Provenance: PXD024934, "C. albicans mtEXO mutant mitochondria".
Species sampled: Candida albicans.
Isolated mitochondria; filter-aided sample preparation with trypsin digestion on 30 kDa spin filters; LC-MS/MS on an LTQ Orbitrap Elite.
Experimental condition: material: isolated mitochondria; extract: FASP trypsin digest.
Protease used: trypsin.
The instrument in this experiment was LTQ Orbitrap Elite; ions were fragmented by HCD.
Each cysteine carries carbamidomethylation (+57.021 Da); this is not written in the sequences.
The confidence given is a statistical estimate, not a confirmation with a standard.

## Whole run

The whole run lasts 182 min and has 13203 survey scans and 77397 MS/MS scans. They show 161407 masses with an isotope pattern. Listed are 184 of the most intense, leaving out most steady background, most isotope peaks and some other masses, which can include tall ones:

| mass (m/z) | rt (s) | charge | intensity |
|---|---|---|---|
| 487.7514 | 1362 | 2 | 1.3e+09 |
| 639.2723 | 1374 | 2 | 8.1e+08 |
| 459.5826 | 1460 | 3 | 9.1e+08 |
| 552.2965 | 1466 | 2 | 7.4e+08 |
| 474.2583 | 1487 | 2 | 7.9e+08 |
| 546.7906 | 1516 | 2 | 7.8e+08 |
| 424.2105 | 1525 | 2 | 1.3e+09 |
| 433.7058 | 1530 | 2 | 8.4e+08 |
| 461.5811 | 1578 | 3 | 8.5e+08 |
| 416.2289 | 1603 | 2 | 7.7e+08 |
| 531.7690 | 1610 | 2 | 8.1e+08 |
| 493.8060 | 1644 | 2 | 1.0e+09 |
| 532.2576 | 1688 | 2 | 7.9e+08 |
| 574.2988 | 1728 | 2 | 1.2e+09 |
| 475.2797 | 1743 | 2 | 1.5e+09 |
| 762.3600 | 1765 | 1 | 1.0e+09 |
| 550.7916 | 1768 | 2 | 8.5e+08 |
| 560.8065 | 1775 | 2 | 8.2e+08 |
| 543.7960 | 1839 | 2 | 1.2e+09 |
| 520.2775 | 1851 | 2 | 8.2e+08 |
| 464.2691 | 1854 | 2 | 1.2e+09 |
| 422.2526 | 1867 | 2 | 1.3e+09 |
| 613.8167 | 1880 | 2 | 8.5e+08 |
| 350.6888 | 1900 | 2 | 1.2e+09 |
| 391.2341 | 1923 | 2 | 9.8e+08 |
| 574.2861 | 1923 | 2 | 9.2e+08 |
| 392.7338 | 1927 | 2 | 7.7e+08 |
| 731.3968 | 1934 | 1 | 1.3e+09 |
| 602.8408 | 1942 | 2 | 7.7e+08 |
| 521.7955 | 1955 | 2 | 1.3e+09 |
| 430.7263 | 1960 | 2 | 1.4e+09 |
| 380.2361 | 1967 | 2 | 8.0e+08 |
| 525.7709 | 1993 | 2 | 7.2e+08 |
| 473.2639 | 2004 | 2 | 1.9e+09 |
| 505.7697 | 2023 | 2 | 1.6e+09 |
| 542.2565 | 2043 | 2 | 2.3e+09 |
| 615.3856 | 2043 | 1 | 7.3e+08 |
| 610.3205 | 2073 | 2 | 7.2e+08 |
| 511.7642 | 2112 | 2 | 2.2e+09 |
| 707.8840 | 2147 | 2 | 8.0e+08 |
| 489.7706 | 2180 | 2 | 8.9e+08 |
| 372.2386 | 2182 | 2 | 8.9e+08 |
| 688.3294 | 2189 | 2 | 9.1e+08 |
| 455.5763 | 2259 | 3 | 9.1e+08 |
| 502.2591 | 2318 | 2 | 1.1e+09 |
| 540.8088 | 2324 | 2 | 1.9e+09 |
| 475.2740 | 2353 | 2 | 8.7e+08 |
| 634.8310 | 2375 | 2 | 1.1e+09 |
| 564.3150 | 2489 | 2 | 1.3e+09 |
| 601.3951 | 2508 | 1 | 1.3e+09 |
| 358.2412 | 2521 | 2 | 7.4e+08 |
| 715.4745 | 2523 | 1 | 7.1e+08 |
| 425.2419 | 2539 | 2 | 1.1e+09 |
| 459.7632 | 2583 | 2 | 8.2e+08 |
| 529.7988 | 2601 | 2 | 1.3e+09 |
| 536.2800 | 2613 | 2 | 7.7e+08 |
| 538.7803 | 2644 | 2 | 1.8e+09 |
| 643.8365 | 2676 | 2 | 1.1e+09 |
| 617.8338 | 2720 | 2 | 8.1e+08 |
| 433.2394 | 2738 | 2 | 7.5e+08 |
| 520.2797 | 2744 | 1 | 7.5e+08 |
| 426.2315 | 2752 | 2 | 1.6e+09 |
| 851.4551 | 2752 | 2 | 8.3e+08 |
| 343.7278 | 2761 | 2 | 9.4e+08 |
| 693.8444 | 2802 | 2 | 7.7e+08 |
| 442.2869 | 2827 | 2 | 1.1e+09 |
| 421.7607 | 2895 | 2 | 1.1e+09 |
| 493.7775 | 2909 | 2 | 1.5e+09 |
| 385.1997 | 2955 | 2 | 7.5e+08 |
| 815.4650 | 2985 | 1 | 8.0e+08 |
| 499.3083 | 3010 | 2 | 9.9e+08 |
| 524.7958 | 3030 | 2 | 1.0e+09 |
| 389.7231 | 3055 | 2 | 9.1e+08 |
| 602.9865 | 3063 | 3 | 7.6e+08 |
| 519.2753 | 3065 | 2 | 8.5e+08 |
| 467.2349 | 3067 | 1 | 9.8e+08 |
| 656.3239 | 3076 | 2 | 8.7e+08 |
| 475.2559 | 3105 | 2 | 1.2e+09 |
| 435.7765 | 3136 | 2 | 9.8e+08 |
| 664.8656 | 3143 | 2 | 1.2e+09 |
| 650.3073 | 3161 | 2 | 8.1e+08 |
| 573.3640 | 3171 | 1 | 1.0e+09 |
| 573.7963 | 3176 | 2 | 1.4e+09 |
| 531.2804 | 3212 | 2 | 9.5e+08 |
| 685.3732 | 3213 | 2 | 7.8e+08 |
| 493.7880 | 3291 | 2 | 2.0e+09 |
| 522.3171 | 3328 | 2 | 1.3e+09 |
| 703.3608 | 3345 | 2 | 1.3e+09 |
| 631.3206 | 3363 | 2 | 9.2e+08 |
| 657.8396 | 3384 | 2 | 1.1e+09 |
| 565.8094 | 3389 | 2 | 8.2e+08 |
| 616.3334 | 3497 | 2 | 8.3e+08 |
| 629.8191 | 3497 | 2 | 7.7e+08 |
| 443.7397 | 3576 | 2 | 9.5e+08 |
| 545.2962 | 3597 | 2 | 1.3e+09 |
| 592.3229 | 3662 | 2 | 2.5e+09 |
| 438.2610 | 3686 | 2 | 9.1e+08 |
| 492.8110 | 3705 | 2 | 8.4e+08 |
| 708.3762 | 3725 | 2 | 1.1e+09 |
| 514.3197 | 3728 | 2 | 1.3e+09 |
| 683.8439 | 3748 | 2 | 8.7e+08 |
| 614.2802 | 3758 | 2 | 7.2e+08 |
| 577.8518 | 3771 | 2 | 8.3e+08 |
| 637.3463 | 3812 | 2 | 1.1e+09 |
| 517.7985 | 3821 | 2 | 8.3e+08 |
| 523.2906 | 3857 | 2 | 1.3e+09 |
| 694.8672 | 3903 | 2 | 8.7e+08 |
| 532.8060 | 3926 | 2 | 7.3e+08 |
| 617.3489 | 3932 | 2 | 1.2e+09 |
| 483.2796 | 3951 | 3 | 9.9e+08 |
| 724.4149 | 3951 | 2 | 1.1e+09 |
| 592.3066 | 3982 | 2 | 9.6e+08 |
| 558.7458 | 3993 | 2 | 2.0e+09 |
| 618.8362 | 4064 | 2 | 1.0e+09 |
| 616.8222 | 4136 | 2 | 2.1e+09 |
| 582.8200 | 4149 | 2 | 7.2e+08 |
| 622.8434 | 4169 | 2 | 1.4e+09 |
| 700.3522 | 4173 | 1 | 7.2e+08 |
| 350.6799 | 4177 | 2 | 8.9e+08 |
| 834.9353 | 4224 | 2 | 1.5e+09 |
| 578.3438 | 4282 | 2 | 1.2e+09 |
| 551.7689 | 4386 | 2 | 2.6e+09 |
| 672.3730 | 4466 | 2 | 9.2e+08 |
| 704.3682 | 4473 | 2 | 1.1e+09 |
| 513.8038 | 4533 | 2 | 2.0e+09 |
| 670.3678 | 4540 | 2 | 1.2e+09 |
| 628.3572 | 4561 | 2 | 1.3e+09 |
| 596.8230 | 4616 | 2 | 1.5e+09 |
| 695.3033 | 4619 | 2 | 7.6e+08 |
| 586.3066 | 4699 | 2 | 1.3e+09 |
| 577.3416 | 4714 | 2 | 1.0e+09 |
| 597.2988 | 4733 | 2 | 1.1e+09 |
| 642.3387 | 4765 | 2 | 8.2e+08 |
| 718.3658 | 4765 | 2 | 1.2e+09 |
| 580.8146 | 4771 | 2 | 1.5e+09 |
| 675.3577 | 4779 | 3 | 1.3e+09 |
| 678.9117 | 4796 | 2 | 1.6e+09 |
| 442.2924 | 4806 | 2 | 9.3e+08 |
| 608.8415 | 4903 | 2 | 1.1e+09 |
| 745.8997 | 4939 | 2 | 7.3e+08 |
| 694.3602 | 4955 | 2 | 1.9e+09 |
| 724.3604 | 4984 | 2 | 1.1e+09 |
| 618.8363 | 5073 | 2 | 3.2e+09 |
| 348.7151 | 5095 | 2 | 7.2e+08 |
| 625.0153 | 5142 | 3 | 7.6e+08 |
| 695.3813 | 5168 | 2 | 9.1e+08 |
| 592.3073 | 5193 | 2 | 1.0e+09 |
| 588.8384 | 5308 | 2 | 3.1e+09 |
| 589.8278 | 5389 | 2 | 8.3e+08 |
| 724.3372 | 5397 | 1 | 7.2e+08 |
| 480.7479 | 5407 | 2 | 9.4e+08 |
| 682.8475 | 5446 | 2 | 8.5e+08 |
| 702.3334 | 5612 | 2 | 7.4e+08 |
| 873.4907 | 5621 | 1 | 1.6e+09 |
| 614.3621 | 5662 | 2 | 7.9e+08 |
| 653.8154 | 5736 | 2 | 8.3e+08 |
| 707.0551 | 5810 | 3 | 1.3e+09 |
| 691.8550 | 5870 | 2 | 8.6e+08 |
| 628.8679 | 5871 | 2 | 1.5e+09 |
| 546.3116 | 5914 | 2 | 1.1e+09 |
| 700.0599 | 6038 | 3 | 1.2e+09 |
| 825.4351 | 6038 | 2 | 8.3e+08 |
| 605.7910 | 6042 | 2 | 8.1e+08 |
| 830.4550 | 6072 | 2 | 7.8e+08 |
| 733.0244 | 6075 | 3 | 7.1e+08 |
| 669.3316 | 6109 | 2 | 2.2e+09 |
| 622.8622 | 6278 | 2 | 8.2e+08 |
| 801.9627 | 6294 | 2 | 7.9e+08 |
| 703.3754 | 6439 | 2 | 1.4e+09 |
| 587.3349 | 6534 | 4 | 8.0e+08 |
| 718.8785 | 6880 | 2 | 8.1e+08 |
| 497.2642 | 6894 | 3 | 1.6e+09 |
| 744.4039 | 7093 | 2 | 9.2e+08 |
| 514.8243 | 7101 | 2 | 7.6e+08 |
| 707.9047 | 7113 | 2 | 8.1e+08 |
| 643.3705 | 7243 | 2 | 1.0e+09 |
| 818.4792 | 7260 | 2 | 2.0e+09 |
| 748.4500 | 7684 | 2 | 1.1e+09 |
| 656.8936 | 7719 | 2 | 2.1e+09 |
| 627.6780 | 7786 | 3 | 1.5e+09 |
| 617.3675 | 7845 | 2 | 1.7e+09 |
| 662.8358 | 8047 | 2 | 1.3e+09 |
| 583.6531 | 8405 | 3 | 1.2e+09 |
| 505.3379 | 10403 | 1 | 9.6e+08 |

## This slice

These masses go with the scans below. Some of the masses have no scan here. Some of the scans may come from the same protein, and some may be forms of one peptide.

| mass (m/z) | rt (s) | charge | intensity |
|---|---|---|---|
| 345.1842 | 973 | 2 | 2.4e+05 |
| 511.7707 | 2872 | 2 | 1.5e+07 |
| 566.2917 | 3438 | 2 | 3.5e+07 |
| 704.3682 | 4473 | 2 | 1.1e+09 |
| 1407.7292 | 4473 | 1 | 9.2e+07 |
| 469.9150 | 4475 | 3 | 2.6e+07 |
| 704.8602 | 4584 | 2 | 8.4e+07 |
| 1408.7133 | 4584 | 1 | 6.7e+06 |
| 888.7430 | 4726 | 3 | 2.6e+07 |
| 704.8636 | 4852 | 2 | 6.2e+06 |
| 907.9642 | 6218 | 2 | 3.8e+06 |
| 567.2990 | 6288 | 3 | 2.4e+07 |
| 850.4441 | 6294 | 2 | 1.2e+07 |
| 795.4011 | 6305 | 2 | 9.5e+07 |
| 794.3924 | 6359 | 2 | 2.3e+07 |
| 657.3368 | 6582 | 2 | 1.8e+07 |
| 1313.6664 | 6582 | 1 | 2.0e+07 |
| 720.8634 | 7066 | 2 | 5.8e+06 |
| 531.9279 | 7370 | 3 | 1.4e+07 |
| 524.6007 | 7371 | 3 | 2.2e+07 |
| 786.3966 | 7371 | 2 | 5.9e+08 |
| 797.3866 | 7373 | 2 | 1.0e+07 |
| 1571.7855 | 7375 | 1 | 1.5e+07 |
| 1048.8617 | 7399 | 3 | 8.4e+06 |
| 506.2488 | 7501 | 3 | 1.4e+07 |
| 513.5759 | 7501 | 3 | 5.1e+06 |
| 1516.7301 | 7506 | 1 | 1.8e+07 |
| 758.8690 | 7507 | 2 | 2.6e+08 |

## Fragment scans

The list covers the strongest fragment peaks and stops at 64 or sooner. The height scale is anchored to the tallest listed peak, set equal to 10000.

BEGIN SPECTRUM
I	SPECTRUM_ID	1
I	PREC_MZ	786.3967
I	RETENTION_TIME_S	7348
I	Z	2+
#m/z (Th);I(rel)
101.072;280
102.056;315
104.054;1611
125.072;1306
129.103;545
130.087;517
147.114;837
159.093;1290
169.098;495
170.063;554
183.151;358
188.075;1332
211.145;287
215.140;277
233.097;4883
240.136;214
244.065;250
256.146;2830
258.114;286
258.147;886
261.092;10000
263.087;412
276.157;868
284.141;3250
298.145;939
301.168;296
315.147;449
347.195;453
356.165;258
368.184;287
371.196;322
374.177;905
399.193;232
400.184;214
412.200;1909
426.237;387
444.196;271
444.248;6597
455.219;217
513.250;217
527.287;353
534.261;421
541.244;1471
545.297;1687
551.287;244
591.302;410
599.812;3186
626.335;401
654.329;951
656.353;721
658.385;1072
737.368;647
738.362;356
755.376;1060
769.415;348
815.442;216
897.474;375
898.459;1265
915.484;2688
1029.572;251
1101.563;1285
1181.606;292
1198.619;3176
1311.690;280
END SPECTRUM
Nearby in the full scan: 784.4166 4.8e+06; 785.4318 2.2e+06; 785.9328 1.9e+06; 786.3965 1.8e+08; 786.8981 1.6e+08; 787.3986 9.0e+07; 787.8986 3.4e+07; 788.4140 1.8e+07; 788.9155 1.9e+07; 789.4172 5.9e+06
Fragment assignments: 147.114 is y1; 276.157 is y2; 347.195 is y3; 444.248 is y4; 545.297 is y5; 658.385 is y6; 915.484 is y8; 1101.563 is y9; 551.287 is y9++; 1198.619 is y10; 599.812 is y10++; 656.353 is y11++; 261.092 is b2; 374.177 is b3; 129.103 is y1-H2O; 130.087 is y1-NH3; 258.147 is y2-H2O; 426.237 is y4-H2O; 527.287 is y5-H2O; 769.415 is y7-H2O; 897.474 is y8-H2O; 898.459 is y8-NH3; 591.302 is y10-NH3++; 356.165 is b3-H2O; 233.097 is a2; 169.098 is internal-PA; 183.151 is internal-LP-CO; 211.145 is internal-LP; 215.140 is internal-LT; 256.146 is internal-PW-CO; 284.141 is internal-PW; 315.147 is internal-WQ; 371.196 is internal-QEL; 399.193 is internal-TPAE; 412.200 is internal-PWQ; 541.244 is internal-PWQE; 654.329 is internal-PWQEL; 755.376 is internal-PWQELT; 101.072 is immonium Q; 102.056 is immonium E; 104.054 is immonium M; 159.093 is immonium W
Likeliest peptide: MELPWQELTPAEK, 0.99

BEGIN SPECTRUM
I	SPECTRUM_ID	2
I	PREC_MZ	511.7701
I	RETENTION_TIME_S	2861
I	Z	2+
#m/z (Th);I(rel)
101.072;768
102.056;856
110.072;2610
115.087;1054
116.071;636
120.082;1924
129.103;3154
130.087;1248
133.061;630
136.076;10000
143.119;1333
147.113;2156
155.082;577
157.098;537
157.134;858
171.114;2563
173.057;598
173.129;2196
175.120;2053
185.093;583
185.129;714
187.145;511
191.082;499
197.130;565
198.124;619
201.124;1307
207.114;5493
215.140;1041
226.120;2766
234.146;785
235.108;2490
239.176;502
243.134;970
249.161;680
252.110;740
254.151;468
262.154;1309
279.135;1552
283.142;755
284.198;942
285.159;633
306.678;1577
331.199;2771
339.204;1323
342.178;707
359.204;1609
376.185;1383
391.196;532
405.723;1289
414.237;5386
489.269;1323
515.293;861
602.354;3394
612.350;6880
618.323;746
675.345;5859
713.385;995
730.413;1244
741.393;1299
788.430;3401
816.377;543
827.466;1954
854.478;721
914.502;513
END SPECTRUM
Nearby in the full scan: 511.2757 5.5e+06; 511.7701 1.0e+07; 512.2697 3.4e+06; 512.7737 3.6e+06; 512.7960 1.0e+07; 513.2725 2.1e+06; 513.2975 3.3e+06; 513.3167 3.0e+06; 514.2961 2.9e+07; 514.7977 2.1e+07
Fragment assignments: 175.120 is y1; 262.154 is y2; 391.196 is y3; 618.323 is y5; 675.345 is y6; 788.430 is y7; 235.108 is b2; 207.114 is a2; 285.159 is internal-IGN; 102.056 is immonium E; 136.076 is immonium Y
Likeliest peptide: AYIGNLESR, 0.99

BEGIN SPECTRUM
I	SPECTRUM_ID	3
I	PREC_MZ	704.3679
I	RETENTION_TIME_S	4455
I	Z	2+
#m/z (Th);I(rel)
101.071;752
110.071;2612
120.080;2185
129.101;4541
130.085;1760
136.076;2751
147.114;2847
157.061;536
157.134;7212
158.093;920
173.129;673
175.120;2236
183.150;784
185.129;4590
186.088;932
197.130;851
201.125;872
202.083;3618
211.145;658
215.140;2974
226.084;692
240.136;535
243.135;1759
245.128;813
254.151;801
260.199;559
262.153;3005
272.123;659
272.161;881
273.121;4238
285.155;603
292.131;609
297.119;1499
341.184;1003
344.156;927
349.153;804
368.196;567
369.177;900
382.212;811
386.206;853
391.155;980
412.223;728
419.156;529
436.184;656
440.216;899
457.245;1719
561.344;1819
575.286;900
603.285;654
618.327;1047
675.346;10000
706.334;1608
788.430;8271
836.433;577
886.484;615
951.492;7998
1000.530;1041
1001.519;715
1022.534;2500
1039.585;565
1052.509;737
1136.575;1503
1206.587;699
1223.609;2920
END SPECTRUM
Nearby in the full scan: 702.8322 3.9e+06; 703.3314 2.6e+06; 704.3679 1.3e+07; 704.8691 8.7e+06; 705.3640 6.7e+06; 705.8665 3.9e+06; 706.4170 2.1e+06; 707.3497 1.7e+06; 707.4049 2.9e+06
Against scan 2, this peptide measures about 385.20 Da heavier. Shared peaks include that scan's y1, y2, y5, y6 and y7.
Fragment assignments: 175.120 is y1; 262.153 is y2; 618.327 is y5; 675.346 is y6; 788.430 is y7; 951.492 is y8; 1022.534 is y9; 1136.575 is y10; 1223.609 is y11; 185.129 is b2; 272.161 is b3; 386.206 is b4; 457.245 is b5; 158.093 is y1-NH3; 245.128 is y2-NH3; 1206.587 is y11-NH3; 254.151 is b3-H2O; 368.196 is b4-H2O; 369.177 is b4-NH3; 440.216 is b5-NH3; 603.285 is b6-NH3; 157.134 is a2; 173.129 is internal-LS-CO; 186.088 is internal-NA; 201.125 is internal-LS; 202.083 is internal-SN; 215.140 is internal-LE-CO; 243.135 is internal-LE; 273.121 is internal-SNA; 285.155 is internal-IGN; 349.153 is internal-NAY; 436.184 is internal-SNAY; 136.076 is immonium Y
Likeliest peptide: ALSNAYIGNLESR, 0.99

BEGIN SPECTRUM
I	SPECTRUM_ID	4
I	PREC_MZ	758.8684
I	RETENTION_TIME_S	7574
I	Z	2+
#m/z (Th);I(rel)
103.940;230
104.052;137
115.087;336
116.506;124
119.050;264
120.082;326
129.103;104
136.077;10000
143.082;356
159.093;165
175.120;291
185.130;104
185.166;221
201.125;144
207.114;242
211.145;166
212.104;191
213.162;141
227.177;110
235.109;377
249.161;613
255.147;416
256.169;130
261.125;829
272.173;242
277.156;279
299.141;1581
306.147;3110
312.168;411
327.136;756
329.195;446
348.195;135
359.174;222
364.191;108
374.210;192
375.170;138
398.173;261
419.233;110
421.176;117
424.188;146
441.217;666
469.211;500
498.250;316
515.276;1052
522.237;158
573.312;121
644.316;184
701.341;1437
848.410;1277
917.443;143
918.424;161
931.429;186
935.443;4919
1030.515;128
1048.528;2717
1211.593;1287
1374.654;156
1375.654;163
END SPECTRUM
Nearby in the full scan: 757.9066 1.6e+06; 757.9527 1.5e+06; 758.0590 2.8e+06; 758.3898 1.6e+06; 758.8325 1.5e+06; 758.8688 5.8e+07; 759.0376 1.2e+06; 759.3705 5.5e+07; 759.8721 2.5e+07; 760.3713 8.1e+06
Fragment assignments: 175.120 is y1; 272.173 is y2; 329.195 is y3; 515.276 is y4; 644.316 is y5; 701.341 is y6; 848.410 is y7; 935.443 is y8; 1048.528 is y9; 1211.593 is y10; 1374.654 is y11; 143.082 is b2; 306.147 is b3; 469.211 is b4; 255.147 is y2-NH3; 312.168 is y3-NH3; 498.250 is y4-NH3; 918.424 is y8-NH3; 1030.515 is y9-H2O; 115.087 is a2; 441.217 is a4; 201.125 is internal-IS; 207.114 is internal-AY-CO; 235.109 is internal-AY; 249.161 is internal-YI-CO; 277.156 is internal-YI; 299.141 is internal-YY-CO; 327.136 is internal-YY; 348.195 is internal-ISF; 364.191 is internal-YIS; 398.173 is internal-AYY; 421.176 is internal-SFGE; 120.082 is immonium F; 136.077 is immonium Y; 159.093 is immonium W; 1375.654 is y11 iso1
Likeliest peptide: AAYYISFGEWGPR, 0.99

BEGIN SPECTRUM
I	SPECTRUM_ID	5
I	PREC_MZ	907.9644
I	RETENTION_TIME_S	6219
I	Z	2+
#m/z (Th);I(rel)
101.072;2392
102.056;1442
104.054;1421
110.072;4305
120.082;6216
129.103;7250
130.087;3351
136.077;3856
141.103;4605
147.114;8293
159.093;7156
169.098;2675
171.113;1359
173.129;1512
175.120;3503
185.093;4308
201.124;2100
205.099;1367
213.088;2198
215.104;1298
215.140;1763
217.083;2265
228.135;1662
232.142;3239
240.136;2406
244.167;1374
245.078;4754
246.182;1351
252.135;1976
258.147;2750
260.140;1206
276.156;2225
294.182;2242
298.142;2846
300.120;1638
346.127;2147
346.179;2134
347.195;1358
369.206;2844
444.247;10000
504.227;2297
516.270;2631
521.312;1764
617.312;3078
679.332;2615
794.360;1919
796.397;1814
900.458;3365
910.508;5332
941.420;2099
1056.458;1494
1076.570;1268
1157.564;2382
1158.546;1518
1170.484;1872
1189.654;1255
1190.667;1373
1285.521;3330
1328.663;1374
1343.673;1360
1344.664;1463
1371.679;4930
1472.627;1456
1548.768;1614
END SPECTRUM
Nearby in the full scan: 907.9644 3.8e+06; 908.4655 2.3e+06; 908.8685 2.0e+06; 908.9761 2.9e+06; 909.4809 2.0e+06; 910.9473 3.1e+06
Relative to scan 1, this peptide measures about 243.14 Da heavier. Recurring here: scan 1's y1, y2, y3 and y4. Shifted by that mass: that scan's b2 to 504.227 (b4 here), b3 to 617.312 (b5 here).
Fragment assignments: 147.114 is y1; 276.156 is y2; 347.195 is y3; 444.247 is y4; 504.227 is b4; 617.312 is b5; 1371.679 is b11; 129.103 is y1-H2O; 130.087 is y1-NH3; 258.147 is y2-H2O; 298.142 is internal-PAE; 101.072 is immonium Q; 102.056 is immonium E; 104.054 is immonium M; 159.093 is immonium W
Likeliest peptide: SRMELPWQELTPAEK, 0.90

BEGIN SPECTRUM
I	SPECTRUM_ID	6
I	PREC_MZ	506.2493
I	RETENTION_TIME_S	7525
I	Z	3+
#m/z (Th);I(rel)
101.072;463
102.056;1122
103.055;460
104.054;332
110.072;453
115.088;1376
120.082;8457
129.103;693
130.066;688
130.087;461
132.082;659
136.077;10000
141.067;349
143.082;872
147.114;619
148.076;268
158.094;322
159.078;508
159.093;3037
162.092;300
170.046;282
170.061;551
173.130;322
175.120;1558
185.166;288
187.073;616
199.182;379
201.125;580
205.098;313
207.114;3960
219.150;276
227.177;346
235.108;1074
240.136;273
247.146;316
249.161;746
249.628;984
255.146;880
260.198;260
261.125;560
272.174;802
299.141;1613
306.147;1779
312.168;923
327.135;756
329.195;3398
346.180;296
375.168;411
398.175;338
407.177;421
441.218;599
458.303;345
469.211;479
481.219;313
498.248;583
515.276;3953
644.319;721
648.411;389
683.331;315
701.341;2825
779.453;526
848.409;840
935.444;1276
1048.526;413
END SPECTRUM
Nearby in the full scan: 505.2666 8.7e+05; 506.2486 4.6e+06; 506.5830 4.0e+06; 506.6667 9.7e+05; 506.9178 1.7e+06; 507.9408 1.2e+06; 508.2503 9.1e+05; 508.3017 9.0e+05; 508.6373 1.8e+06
Same neutral mass as scan 4, at another charge. Shared peaks include scan 4's y2, y3, y4, y5, y6, y7, y8 and y9.
Fragment assignments: 175.120 is y1; 272.174 is y2; 329.195 is y3; 515.276 is y4; 644.319 is y5; 701.341 is y6; 848.409 is y7; 935.444 is y8; 1048.526 is y9; 143.082 is b2; 306.147 is b3; 469.211 is b4; 158.094 is y1-NH3; 255.146 is y2-NH3; 312.168 is y3-NH3; 498.248 is y4-NH3; 249.628 is y4-NH3++; 683.331 is y6-H2O; 115.088 is a2; 441.218 is a4; 159.078 is internal-GE-CO; 173.130 is internal-IS-CO; 187.073 is internal-GE; 201.125 is internal-IS; 205.098 is internal-FG; 207.114 is internal-AY-CO; 235.108 is internal-AY; 299.141 is internal-YY-CO; 327.135 is internal-YY; 398.175 is internal-AYY; 102.056 is immonium E; 120.082 is immonium F; 136.077 is immonium Y; 159.093 is immonium W
Likeliest peptide: AAYYISFGEWGPR, 0.99

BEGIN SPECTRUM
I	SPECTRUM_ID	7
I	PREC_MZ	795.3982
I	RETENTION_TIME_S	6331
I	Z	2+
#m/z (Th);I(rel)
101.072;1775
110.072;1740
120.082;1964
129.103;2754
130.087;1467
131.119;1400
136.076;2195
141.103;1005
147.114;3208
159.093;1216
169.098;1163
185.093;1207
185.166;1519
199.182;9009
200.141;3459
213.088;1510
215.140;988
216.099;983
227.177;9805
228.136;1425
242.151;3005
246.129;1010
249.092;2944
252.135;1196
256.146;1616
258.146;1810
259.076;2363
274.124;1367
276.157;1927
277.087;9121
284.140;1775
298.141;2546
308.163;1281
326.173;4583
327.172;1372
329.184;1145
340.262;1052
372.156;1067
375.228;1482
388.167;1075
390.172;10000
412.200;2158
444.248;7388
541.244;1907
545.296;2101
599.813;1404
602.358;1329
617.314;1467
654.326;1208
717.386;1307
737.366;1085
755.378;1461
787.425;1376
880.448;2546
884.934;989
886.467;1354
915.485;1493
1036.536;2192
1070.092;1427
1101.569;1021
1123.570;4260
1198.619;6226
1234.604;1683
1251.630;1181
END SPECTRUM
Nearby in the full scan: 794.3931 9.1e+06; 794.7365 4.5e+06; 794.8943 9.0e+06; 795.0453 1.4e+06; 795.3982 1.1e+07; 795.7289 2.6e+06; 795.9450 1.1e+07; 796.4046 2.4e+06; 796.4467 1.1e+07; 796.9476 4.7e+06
Fragment assignments: 147.114 is y1; 276.157 is y2; 444.248 is y4; 545.296 is y5; 787.425 is y7; 915.485 is y8; 1101.569 is y9; 1198.619 is y10; 599.813 is y10++; 277.087 is b2; 390.172 is b3; 129.103 is y1-H2O; 130.087 is y1-NH3; 258.146 is y2-H2O; 329.184 is y3-H2O; 213.088 is b2-CH4SO; 259.076 is b2-H2O; 326.173 is b3-CH4SO; 737.366 is b6-CH4SO; 249.092 is a2; 298.141 is internal-PAE; 412.200 is internal-PWQ; 541.244 is internal-PWQE; 654.326 is internal-PWQEL; 755.378 is internal-PWQELT; 101.072 is immonium Q; 159.093 is immonium W
Likeliest peptide: M(ox)ELPWQELTPAEK selected as M+2, 0.99

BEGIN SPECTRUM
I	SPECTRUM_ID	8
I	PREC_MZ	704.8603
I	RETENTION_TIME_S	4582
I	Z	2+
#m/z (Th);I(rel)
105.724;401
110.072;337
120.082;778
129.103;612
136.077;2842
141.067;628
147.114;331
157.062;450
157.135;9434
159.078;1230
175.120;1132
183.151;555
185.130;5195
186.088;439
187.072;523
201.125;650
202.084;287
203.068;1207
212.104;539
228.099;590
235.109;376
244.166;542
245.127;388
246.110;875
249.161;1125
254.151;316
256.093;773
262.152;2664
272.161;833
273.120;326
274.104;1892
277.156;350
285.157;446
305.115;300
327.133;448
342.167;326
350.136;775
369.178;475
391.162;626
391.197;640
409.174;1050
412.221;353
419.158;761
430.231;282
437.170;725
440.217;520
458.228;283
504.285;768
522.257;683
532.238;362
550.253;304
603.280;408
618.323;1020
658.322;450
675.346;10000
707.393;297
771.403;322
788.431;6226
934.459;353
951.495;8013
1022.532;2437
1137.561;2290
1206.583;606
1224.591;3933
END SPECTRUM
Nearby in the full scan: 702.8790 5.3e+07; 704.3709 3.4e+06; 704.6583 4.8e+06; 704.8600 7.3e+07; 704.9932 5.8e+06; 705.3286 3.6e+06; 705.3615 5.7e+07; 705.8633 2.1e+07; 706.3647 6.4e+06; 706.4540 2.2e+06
Against scan 3, this peptide measures about 0.98 Da heavier. Recurring here: that scan's b3, y1, y2, y5, y6, y7, y8 and y9. Moved by the same mass: scan 3's b5 to 458.228, y10 to 1137.561, y11 to 1224.591.
Fragment assignments: 175.120 is y1; 262.152 is y2; 391.197 is y3; 504.285 is y4; 618.323 is y5; 675.346 is y6; 788.431 is y7; 951.495 is y8; 1022.532 is y9; 1137.561 is y10; 1224.591 is y11; 185.130 is b2; 272.161 is b3; 458.228 is b5; 245.127 is y2-NH3; 658.322 is y6-NH3; 771.403 is y7-NH3; 1206.583 is y11-H2O; 254.151 is b3-H2O; 369.178 is b4-H2O; 440.217 is b5-H2O; 603.280 is b6-H2O; 157.135 is a2; 244.166 is a3; 430.231 is a5; 159.078 is internal-N(deam)A-CO; 187.072 is internal-N(deam)A; 201.125 is internal-LS; 203.068 is internal-SN(deam); 235.109 is internal-AY; 249.161 is internal-YI-CO; 256.093 is internal-SN(deam)A-H2O; 274.104 is internal-SN(deam)A; 277.156 is internal-YI; 285.157 is internal-IGN; 350.136 is internal-N(deam)AY; 437.170 is internal-SN(deam)AY; 136.077 is immonium Y
Likeliest peptide: ALSN(deam)AYIGNLESR, 0.99

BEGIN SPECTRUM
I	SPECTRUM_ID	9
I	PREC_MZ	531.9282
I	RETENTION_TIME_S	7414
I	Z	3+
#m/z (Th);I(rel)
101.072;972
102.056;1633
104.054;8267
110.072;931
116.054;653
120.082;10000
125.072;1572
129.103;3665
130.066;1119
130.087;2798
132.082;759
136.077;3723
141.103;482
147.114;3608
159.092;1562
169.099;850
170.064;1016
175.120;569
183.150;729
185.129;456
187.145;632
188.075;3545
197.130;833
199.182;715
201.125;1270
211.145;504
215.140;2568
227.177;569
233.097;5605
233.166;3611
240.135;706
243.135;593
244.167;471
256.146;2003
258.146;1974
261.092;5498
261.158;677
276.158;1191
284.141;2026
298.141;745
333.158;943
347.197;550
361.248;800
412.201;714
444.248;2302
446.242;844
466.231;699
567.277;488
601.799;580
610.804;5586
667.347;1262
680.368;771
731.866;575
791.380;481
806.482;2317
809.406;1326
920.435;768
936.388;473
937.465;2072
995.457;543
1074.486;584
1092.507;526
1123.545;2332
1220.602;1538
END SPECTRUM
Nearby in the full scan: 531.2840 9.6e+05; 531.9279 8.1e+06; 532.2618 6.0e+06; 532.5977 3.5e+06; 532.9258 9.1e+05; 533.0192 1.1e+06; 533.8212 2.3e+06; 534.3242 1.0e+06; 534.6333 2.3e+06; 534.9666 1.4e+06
Fragment assignments: -
Likeliest peptide: unidentified

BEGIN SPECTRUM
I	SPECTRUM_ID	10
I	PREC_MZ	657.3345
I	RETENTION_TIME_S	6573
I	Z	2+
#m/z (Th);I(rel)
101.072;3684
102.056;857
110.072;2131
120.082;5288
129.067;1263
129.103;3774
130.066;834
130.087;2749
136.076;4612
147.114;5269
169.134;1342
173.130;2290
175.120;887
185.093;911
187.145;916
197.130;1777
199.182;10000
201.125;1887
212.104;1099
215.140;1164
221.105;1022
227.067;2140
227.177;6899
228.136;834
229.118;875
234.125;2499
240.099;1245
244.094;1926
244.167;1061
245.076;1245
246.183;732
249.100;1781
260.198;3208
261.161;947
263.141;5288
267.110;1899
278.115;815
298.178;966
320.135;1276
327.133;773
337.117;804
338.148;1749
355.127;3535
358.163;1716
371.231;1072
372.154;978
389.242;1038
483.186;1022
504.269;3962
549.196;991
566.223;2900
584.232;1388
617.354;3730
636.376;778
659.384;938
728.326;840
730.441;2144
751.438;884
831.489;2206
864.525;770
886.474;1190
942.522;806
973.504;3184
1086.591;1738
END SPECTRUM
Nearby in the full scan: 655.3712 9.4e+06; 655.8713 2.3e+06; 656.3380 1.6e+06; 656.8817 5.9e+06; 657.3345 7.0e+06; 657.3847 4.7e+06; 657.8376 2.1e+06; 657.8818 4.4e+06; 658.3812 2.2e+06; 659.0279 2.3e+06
Fragment assignments: 147.114 is y1; 260.198 is y2; 389.242 is y3; 504.269 is y4; 617.354 is y5; 730.441 is y6; 831.489 is y7; 227.067 is b2; 355.127 is b3; 483.186 is b4; 584.232 is b5; 129.103 is y1-H2O; 130.087 is y1-NH3; 371.231 is y3-H2O; 942.522 is y8-NH3; 337.117 is b3-H2O; 566.223 is b5-H2O; 327.133 is a3; 358.163 is internal-IDE; 372.154 is internal-DQQ; 101.072 is immonium Q; 102.056 is immonium E
Likeliest peptide: (pyro)-QDQQTLIDELK, 0.99
Likely co-fragmented peptide: LLISSYYNIVK [z=2] - 227.177 is b2; 246.183 is y2; 636.376 is y5; 886.474 is y7; 973.504 is y8; 1086.591 is y9

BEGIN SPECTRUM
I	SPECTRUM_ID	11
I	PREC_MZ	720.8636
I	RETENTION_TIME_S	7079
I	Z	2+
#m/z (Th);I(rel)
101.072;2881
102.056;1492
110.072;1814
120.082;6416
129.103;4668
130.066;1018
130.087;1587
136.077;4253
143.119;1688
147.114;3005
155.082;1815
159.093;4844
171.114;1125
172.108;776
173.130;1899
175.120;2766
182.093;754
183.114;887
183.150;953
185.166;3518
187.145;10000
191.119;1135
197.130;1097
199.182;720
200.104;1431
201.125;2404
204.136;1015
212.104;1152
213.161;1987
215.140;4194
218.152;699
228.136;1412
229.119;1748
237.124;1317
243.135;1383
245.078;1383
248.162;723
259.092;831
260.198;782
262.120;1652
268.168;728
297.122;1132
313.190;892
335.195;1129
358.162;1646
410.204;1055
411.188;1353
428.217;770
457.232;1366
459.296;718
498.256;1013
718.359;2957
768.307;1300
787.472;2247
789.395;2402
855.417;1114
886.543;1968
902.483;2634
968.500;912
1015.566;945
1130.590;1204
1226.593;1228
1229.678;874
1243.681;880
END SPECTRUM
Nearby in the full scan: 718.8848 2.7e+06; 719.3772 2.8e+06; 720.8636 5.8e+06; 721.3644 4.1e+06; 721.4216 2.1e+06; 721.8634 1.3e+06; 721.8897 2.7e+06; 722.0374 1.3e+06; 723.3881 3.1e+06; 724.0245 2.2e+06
Fragment assignments: -
Likeliest peptide: unidentified

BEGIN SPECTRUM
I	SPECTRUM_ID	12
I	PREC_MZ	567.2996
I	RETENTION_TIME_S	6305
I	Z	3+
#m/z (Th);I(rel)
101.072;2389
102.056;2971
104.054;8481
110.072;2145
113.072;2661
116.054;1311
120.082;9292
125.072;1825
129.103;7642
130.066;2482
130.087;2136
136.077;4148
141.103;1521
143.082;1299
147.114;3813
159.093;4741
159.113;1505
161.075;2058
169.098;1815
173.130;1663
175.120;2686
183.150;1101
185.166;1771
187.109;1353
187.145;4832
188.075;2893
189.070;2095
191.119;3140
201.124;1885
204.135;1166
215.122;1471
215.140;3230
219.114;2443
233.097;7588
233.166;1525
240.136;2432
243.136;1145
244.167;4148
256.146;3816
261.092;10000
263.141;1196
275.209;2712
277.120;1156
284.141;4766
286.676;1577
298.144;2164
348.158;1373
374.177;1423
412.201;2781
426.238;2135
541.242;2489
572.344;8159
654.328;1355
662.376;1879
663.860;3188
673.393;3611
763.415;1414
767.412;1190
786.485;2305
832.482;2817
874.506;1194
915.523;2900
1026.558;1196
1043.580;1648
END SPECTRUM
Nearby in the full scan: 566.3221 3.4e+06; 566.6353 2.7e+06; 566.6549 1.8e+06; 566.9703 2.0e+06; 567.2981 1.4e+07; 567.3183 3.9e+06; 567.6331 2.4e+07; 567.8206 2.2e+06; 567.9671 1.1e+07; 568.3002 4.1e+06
Relative to scan 1, the neutral mass is about 128.10 Da heavier. Shared peaks include scan 1's b2, b3 and y1. Shifted by that mass, divided by the ion's charge: scan 1's y4 to 572.344 (y5 here), y5 to 673.393 (y6 here), y8 to 1043.580 (y9 here), y10++ to 663.860 (y11++ here).
Fragment assignments: 147.114 is y1; 275.209 is y2; 572.344 is y5; 286.676 is y5++; 673.393 is y6; 915.523 is y8; 1043.580 is y9; 663.860 is y11++; 261.092 is b2; 374.177 is b3; 129.103 is y1-H2O; 130.087 is y1-NH3; 1026.558 is y9-NH3; 233.097 is a2; 298.144 is internal-PAE; 412.201 is internal-PWQ; 426.238 is internal-PAEK; 541.242 is internal-PWQE; 654.328 is internal-PWQEL; 101.072 is immonium Q; 102.056 is immonium E; 104.054 is immonium M; 159.093 is immonium W
Likeliest peptide: MELPWQELTPAEKK, 0.99

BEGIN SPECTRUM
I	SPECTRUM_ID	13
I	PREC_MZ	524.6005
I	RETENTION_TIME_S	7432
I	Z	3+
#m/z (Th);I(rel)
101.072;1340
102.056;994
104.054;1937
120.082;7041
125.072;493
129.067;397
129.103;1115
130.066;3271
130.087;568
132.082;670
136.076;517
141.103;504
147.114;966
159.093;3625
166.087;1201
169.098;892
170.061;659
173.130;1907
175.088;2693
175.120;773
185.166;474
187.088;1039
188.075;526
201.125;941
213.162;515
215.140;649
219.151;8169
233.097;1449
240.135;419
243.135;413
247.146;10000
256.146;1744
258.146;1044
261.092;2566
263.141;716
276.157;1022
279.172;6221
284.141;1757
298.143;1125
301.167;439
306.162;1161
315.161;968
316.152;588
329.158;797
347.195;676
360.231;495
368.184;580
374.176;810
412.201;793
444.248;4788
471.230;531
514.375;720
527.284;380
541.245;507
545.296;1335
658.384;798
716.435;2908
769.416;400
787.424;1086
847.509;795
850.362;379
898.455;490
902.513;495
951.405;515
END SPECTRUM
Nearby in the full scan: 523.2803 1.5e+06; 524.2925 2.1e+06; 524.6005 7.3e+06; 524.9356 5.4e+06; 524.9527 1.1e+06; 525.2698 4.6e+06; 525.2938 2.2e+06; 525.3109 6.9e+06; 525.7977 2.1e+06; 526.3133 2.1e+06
Same neutral mass as scan 1, in a different charge state. The peaks in common include that scan's b2, b3, y1, y2, y3, y4, y5 and y6.
Fragment assignments: 147.114 is y1; 276.157 is y2; 347.195 is y3; 444.248 is y4; 545.296 is y5; 658.384 is y6; 787.424 is y7; 261.092 is b2; 374.176 is b3; 471.230 is b4; 129.103 is y1-H2O; 130.087 is y1-NH3; 258.146 is y2-H2O; 527.284 is y5-H2O; 769.416 is y7-H2O; 898.455 is y8-NH3; 233.097 is a2; 298.143 is internal-PAE; 412.201 is internal-PWQ; 541.245 is internal-PWQE; 101.072 is immonium Q; 102.056 is immonium E; 104.054 is immonium M; 159.093 is immonium W
Likeliest peptide: MELPWQELTPAEK, 0.99

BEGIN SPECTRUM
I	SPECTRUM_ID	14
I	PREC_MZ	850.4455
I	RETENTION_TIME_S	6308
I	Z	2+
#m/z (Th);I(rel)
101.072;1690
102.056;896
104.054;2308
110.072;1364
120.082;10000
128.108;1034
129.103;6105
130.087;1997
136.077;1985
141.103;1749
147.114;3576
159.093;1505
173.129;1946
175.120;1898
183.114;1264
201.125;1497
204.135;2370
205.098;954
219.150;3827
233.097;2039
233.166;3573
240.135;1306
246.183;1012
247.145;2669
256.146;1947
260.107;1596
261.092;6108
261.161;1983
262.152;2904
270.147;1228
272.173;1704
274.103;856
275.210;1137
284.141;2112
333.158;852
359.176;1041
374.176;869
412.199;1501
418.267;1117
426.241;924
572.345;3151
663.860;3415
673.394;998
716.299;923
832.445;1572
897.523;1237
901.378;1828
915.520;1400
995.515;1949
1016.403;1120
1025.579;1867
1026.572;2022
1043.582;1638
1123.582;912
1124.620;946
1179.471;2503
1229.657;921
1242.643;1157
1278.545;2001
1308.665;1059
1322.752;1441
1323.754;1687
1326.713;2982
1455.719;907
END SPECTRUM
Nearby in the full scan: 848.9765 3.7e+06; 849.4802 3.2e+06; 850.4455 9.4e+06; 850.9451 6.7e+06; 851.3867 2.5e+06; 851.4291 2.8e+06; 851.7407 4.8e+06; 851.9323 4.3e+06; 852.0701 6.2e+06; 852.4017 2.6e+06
The same neutral mass as scan 12, at another charge and at about the same time. Recurring here: that scan's b3, y1, y2, y5, y6, y8, y9 and y11++.
Fragment assignments: 147.114 is y1; 275.210 is y2; 572.345 is y5; 673.394 is y6; 915.520 is y8; 1043.582 is y9; 1229.657 is y10; 1326.713 is y11; 663.860 is y11++; 261.092 is b2; 374.176 is b3; 129.103 is y1-H2O; 130.087 is y1-NH3; 1025.579 is y9-H2O; 233.097 is a2; 270.147 is internal-TPA; 412.199 is internal-PWQ; 426.241 is internal-PAEK; 101.072 is immonium Q; 102.056 is immonium E; 104.054 is immonium M; 159.093 is immonium W
Likeliest peptide: MELPWQELTPAEKK, 0.99

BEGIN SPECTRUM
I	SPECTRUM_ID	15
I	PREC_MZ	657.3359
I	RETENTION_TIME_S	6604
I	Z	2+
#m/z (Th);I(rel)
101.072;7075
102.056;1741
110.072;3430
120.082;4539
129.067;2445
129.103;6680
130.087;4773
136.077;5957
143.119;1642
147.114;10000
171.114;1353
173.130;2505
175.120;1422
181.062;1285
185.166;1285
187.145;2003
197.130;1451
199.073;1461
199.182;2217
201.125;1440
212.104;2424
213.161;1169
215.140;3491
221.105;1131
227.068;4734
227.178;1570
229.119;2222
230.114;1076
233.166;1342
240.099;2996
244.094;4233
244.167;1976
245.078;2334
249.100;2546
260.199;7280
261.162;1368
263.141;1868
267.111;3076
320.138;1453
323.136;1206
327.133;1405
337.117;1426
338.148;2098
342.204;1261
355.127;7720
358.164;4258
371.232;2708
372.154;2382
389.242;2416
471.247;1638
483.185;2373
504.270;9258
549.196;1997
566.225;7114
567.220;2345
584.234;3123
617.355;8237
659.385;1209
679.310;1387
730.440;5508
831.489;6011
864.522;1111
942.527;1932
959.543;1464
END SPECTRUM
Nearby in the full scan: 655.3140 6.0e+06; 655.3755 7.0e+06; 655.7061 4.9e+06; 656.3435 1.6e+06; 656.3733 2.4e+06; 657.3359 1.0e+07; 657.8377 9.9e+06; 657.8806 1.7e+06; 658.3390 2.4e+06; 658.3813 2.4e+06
The same precursor as scan 10. Shared peaks include that scan's b5, y1, y2, y3, y4, y5, y6 and y7.
Fragment assignments: 147.114 is y1; 260.199 is y2; 389.242 is y3; 504.270 is y4; 617.355 is y5; 730.440 is y6; 831.489 is y7; 959.543 is y8; 227.068 is b2; 355.127 is b3; 483.185 is b4; 584.234 is b5; 129.103 is y1-H2O; 130.087 is y1-NH3; 371.232 is y3-H2O; 942.527 is y8-NH3; 337.117 is b3-H2O; 566.225 is b5-H2O; 679.310 is b6-H2O; 199.073 is a2; 327.133 is a3; 187.145 is internal-TL-CO; 197.130 is internal-TL-H2O; 199.182 is internal-LI-CO; 201.125 is internal-ID-CO; 212.104 is internal-QT-H2O; 215.140 is internal-TL; 227.178 is internal-LI; 229.119 is internal-ID; 230.114 is internal-QT; 244.094 is internal-DQ; 245.078 is internal-DE; 342.204 is internal-LID; 358.164 is internal-IDE; 372.154 is internal-DQQ; 471.247 is internal-LIDE; 101.072 is immonium Q; 102.056 is immonium E
Likeliest peptide: (pyro)-QDQQTLIDELK, 0.99

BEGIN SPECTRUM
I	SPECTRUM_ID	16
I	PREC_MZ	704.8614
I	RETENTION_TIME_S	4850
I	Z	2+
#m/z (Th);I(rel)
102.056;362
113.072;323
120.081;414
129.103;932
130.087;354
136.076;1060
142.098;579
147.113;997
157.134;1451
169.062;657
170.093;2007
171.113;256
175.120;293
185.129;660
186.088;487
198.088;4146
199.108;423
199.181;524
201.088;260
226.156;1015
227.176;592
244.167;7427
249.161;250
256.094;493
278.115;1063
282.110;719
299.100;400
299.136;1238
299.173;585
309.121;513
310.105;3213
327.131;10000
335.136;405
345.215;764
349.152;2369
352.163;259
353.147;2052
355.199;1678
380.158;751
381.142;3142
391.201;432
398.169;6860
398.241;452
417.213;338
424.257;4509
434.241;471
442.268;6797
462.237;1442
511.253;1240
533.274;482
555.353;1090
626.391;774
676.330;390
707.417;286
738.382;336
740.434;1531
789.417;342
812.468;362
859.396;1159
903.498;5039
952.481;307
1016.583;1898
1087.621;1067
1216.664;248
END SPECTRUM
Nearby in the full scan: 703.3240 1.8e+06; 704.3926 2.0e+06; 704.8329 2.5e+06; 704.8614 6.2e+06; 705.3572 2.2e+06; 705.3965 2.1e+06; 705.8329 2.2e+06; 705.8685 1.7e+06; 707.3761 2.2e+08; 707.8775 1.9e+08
Fragment assignments: 175.120 is y1; 391.201 is y3; 676.330 is y6; 789.417 is y7; 952.481 is y8; 185.129 is b2; 157.134 is a2; 244.167 is a3; 102.056 is immonium E; 136.076 is immonium Y
Likeliest peptide: ALSNAYIGN(deam)LESR, 0.25

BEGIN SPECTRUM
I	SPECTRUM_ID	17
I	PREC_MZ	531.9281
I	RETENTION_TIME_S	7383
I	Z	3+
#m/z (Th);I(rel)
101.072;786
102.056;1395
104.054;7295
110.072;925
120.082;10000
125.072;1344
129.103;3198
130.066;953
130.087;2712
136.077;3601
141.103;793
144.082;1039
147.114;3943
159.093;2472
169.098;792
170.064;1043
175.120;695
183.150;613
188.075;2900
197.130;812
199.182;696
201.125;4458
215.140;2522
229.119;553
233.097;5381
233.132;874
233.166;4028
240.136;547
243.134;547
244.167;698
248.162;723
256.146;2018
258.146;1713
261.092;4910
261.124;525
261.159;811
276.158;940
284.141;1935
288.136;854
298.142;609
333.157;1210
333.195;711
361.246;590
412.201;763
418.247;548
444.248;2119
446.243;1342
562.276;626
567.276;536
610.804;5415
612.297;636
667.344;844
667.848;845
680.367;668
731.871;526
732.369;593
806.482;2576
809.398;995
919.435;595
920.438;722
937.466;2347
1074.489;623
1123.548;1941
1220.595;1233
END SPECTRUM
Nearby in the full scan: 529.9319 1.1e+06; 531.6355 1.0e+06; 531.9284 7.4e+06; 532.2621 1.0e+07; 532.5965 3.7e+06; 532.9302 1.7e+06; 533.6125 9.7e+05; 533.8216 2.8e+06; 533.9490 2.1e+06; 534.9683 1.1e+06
Against scan 13, this peptide measures about 21.98 Da heavier. Recurring here: that scan's b2 and y1. Shifted by that mass: that scan's y2 to 298.142, y5 to 567.276, y6 to 680.367, y7 to 809.398.
Fragment assignments: 147.114 is y1; 298.142 is y2; 567.276 is y5; 284.141 is y5++; 680.367 is y6; 809.398 is y7; 937.466 is y8; 1123.548 is y9; 562.276 is y9++; 1220.595 is y10; 610.804 is y10++; 667.344 is y11++; 731.871 is y12++; 261.092 is b2; 129.103 is y1-H2O; 130.087 is y1-NH3; 920.438 is y8-NH3; 233.097 is a2; 141.103 is internal-PA-CO; 169.098 is internal-PA; 197.130 is internal-LT-H2O; 215.140 is internal-LT; 243.134 is internal-EL; 412.201 is internal-PWQ; 101.072 is immonium Q; 102.056 is immonium E; 104.054 is immonium M; 159.093 is immonium W; 667.848 is y11++ iso1; 732.369 is y12++ iso1
Likeliest peptide: MELPWQELTPAEK, carrying a sodium ion in place of a proton (+21.982 Da) at an undetermined site, 0.90

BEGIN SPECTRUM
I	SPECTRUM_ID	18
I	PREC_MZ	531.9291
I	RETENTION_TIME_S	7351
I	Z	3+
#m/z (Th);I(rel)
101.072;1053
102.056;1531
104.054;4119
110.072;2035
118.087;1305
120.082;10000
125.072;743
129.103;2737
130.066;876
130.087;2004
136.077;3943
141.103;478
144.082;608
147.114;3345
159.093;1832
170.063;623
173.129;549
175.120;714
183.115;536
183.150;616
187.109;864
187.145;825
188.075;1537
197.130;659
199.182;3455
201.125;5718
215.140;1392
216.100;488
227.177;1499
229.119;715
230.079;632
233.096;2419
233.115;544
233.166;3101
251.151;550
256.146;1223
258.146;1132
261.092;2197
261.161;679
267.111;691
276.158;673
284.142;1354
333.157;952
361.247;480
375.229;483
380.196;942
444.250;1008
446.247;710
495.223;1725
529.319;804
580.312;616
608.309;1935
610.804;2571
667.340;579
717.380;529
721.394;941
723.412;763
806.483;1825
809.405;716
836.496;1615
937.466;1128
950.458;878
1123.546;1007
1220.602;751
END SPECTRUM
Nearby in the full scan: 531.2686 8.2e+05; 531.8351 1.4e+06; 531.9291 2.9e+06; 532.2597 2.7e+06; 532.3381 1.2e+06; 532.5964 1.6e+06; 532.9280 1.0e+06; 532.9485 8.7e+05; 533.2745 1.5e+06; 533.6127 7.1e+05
The same precursor as scan 17. A modification may sit on another residue here, which would move the fragments between the two sites. The peaks in common include that scan's b2, y1, y7, y8, y9, y10, y10++ and y11++.
Fragment assignments: 147.114 is y1; 276.158 is y2; 444.250 is y4; 809.405 is y7; 937.466 is y8; 1123.546 is y9; 1220.602 is y10; 610.804 is y10++; 667.340 is y11++; 261.092 is b2; 129.103 is y1-H2O; 130.087 is y1-NH3; 258.146 is y2-H2O; 233.096 is a2; 101.072 is immonium Q; 102.056 is immonium E; 104.054 is immonium M; 159.093 is immonium W
Likeliest peptide: MELPWQELTPAEK with a sodium ion in place of a proton (+21.982 Da); the site is not settled, 0.90

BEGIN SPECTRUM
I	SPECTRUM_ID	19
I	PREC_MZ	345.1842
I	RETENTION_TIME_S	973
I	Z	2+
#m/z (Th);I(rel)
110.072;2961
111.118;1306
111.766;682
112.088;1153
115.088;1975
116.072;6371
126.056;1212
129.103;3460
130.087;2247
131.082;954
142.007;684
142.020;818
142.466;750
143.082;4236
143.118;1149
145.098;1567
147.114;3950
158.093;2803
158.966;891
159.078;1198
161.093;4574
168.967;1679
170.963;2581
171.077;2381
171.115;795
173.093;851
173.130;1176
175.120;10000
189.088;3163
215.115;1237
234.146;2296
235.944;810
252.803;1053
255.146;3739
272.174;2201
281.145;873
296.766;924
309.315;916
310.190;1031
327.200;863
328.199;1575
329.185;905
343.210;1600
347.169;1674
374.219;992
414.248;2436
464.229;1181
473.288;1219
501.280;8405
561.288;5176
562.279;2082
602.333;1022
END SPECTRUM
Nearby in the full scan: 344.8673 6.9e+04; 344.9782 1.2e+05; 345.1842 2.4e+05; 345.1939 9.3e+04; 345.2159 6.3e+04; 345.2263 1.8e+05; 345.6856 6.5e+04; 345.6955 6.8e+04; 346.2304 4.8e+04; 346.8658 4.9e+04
Fragment assignments: 175.120 is y1; 272.174 is y2; 343.210 is y3; 414.248 is y4; 501.280 is y5; 602.333 is y6; 189.088 is b2; 158.093 is y1-NH3; 255.146 is y2-NH3; 171.077 is b2-H2O; 161.093 is a2; 112.088 is immonium R-NH3
Likeliest peptide: STSAAPR, 0.99

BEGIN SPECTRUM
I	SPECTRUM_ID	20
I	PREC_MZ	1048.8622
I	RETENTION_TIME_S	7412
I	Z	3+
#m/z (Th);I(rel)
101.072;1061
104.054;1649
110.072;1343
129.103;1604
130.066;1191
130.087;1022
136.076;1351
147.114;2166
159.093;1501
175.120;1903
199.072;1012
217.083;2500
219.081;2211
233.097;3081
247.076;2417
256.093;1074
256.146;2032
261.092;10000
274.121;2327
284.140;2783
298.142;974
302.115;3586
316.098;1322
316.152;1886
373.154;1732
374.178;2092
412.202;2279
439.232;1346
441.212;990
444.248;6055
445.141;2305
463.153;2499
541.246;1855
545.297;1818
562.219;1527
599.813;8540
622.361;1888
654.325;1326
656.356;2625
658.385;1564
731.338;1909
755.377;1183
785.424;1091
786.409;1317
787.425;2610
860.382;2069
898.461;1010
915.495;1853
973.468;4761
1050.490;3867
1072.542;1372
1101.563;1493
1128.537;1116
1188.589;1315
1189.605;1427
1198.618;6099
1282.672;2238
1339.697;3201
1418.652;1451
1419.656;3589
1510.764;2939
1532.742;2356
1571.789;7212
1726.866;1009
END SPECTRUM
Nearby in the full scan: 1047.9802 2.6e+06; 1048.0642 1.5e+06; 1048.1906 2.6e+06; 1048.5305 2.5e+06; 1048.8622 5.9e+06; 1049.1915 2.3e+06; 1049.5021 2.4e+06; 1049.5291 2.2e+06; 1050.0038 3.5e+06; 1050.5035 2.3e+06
Fragment assignments: 147.114 is y1; 444.248 is y4; 545.297 is y5; 658.385 is y6; 787.425 is y7; 1101.563 is y9; 1198.618 is y10; 599.813 is y10++; 656.356 is y11++; 129.103 is y1-H2O; 130.087 is y1-NH3; 898.461 is y8-NH3; 1726.866 is y14-NH3; 101.072 is a1; 298.142 is internal-PAE; 412.202 is internal-PWQ; 541.246 is internal-PWQE; 654.325 is internal-PWQEL; 755.377 is internal-PWQELT; 104.054 is immonium M; 159.093 is immonium W
Likeliest peptide: QDQQ(deam)TLIDELKSRM(ox)ELPWQELTPAEK selected as M+1, 0.40; else QDQ(deam)QTLIDELKSRM(ox)ELPWQELTPAEK selected as M+1, 0.25; else QDQQTLIDELKSRM(ox)ELPWQELTPAEK selected as M+2, 0.15; else Q(deam)DQQTLIDELKSRM(ox)ELPWQELTPAEK selected as M+1, 0.10

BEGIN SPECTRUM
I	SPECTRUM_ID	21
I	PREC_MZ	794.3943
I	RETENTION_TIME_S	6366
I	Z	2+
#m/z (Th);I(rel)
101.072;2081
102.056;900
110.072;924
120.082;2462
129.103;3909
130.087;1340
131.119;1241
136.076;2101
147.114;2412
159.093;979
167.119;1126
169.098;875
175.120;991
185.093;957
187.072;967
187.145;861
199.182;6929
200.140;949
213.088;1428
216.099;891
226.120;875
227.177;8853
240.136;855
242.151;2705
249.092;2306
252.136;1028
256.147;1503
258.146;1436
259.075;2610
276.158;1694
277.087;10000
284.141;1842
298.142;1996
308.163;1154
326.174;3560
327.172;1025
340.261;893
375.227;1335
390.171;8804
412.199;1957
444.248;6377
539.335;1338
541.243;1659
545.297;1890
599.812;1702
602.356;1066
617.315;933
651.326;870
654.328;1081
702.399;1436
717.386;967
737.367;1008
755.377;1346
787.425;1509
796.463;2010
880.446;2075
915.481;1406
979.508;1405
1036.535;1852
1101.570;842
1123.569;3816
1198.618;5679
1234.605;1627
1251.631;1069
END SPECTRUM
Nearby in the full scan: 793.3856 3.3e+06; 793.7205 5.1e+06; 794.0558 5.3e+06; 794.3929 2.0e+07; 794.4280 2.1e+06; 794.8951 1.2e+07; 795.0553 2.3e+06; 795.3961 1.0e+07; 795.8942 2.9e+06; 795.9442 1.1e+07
Compared with scan 13, this peptide measures about 15.99 Da heavier. Recurring here: scan 13's y1, y2, y4, y5 and y7. Shifted by that mass: that scan's b2 to 277.087, b3 to 390.171.
Fragment assignments: 147.114 is y1; 276.158 is y2; 444.248 is y4; 545.297 is y5; 787.425 is y7; 915.481 is y8; 1101.570 is y9; 1198.618 is y10; 599.812 is y10++; 277.087 is b2; 390.171 is b3; 129.103 is y1-H2O; 130.087 is y1-NH3; 258.146 is y2-H2O; 213.088 is b2-CH4SO; 259.075 is b2-H2O; 326.174 is b3-CH4SO; 737.367 is b6-CH4SO; 249.092 is a2; 298.142 is internal-PAE; 412.199 is internal-PWQ; 541.243 is internal-PWQE; 654.328 is internal-PWQEL; 755.377 is internal-PWQELT; 101.072 is immonium Q; 102.056 is immonium E; 159.093 is immonium W
Likeliest peptide: M(ox)ELPWQELTPAEK, 0.99

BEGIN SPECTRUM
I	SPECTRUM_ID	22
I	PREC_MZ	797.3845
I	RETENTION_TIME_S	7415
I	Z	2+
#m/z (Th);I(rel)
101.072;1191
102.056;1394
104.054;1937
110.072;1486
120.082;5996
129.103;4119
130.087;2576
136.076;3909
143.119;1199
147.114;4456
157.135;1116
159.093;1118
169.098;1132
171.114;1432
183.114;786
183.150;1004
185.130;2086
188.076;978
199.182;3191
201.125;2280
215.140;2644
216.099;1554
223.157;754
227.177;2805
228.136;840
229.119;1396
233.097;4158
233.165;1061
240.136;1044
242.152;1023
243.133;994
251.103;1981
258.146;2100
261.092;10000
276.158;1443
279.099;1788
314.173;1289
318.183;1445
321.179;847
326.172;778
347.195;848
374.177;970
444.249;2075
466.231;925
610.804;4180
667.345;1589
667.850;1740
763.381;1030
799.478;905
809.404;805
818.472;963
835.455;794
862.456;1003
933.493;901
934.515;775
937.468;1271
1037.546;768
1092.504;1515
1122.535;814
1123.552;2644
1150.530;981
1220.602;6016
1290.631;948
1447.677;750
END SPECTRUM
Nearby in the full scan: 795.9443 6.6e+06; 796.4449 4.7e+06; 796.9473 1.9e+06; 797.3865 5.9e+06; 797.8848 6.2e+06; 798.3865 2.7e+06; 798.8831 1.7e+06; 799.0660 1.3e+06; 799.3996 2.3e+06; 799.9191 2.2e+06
Same neutral mass as scan 17, at another charge. A modification may sit on another residue here, which would move the fragments between the two sites. The peaks in common include scan 17's b2, y1, y7, y8, y9, y10, y10++ and y11++.
Fragment assignments: 147.114 is y1; 276.158 is y2; 347.195 is y3; 444.249 is y4; 809.404 is y7; 937.468 is y8; 1123.552 is y9; 1220.602 is y10; 610.804 is y10++; 667.345 is y11++; 261.092 is b2; 374.177 is b3; 1150.530 is b9; 1447.677 is b12; 129.103 is y1-H2O; 130.087 is y1-NH3; 258.146 is y2-H2O; 321.179 is y6-NH3++; 233.097 is a2; 1122.535 is a9; 169.098 is internal-PA; 215.140 is internal-LT; 101.072 is immonium Q; 102.056 is immonium E; 104.054 is immonium M; 159.093 is immonium W; 667.850 is y11++ iso1
Likeliest peptide: MELPWQELTPAEK with a sodium ion in place of a proton (+21.982 Da) (unlocalised), 0.90

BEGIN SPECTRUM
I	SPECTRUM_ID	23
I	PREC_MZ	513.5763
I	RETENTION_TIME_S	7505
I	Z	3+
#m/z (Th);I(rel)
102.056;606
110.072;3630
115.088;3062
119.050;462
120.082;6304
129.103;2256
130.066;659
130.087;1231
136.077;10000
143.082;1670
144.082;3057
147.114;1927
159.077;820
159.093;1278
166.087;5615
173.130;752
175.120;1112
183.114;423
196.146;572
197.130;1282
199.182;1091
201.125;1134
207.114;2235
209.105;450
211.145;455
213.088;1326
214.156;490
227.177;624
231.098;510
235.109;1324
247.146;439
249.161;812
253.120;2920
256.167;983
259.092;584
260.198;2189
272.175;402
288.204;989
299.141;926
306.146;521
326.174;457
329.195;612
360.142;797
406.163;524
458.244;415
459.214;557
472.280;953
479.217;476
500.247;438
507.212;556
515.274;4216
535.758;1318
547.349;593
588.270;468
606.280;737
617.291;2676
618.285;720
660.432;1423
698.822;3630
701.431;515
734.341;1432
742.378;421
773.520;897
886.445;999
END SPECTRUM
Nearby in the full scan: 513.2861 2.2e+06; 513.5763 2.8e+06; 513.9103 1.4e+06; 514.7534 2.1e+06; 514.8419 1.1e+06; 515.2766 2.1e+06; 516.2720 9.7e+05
Compared with scan 6, the neutral mass is about 21.98 Da heavier. The peaks in common include scan 6's b2, b3, y1, y2, y3 and y4.
Fragment assignments: 175.120 is y1; 272.175 is y2; 329.195 is y3; 515.274 is y4; 479.217 is y8++; 535.758 is y9++; 617.291 is y10++; 698.822 is y11++; 734.341 is y12++; 143.082 is b2; 306.146 is b3; 115.088 is a2; 173.130 is internal-IS-CO; 183.114 is internal-IS-H2O; 201.125 is internal-IS; 207.114 is internal-AY-CO; 235.109 is internal-AY; 120.082 is immonium F; 136.077 is immonium Y; 159.093 is immonium W
Likeliest peptide: AAYYISFGEWGPR, carrying a sodium ion in place of a proton (+21.982 Da) at an undetermined site, 0.90

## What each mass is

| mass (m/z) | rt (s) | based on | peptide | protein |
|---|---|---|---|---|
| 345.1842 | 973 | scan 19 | STSAAPR | COX5 |
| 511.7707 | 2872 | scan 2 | AYIGNLESR | COX5 |
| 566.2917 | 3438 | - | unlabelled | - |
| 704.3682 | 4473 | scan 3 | ALSNAYIGNLESR | COX5 |
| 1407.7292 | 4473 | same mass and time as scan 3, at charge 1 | ALSNAYIGNLESR | COX5 |
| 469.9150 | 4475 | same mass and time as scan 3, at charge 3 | ALSNAYIGNLESR | COX5 |
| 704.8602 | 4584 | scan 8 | ALSN(deam)AYIGNLESR | COX5 |
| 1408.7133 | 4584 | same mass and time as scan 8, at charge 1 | ALSN(deam)AYIGNLESR | COX5 |
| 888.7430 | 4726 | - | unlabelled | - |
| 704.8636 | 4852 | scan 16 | ALSNAYIGN(deam)LESR (only a guess) | COX5, if the peptide is right |
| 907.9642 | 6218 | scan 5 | SRMELPWQELTPAEK | COX5 |
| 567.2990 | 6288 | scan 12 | MELPWQELTPAEKK | COX5 |
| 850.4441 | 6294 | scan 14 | MELPWQELTPAEKK | COX5 |
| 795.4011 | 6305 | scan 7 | M(ox)ELPWQELTPAEK selected as M+2 | COX5 |
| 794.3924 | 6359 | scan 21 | M(ox)ELPWQELTPAEK | COX5 |
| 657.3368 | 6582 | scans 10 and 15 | (pyro)-QDQQTLIDELK | COX5 |
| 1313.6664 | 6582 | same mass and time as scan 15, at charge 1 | (pyro)-QDQQTLIDELK | COX5 |
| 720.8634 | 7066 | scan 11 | unlabelled | - |
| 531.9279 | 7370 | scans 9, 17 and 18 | MELPWQELTPAEK + a sodium ion in place of a proton (+21.982 Da) (site open) | COX5 |
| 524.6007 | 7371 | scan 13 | MELPWQELTPAEK | COX5 |
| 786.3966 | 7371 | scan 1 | MELPWQELTPAEK | COX5 |
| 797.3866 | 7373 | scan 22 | MELPWQELTPAEK, carrying a sodium ion in place of a proton (+21.982 Da) at an undetermined site | COX5 |
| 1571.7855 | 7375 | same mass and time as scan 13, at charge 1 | MELPWQELTPAEK | COX5 |
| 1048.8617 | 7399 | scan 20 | QDQQ(deam)TLIDELKSRM(ox)ELPWQELTPAEK selected as M+1 (uncertain) | COX5 |
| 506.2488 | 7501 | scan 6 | AAYYISFGEWGPR | COX5 |
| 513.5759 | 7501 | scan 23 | AAYYISFGEWGPR with a sodium ion in place of a proton (+21.982 Da); the site is not settled | COX5 |
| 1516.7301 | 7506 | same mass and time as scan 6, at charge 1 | AAYYISFGEWGPR | COX5 |
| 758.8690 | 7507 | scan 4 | AAYYISFGEWGPR | COX5 |

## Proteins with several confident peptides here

- Scans 1, 2, 3, 4, 5, 6, 7, 8, 10, 12, 13, 14, 15, 17, 18, 19, 20, 21, 22 and 23: 9 peptides of Cytochrome c oxidase subunit Va (COX5, Q5APK5). These scans cover residues 32-51 and 58-97 of its 165 residues. Scan 16 may belong here too.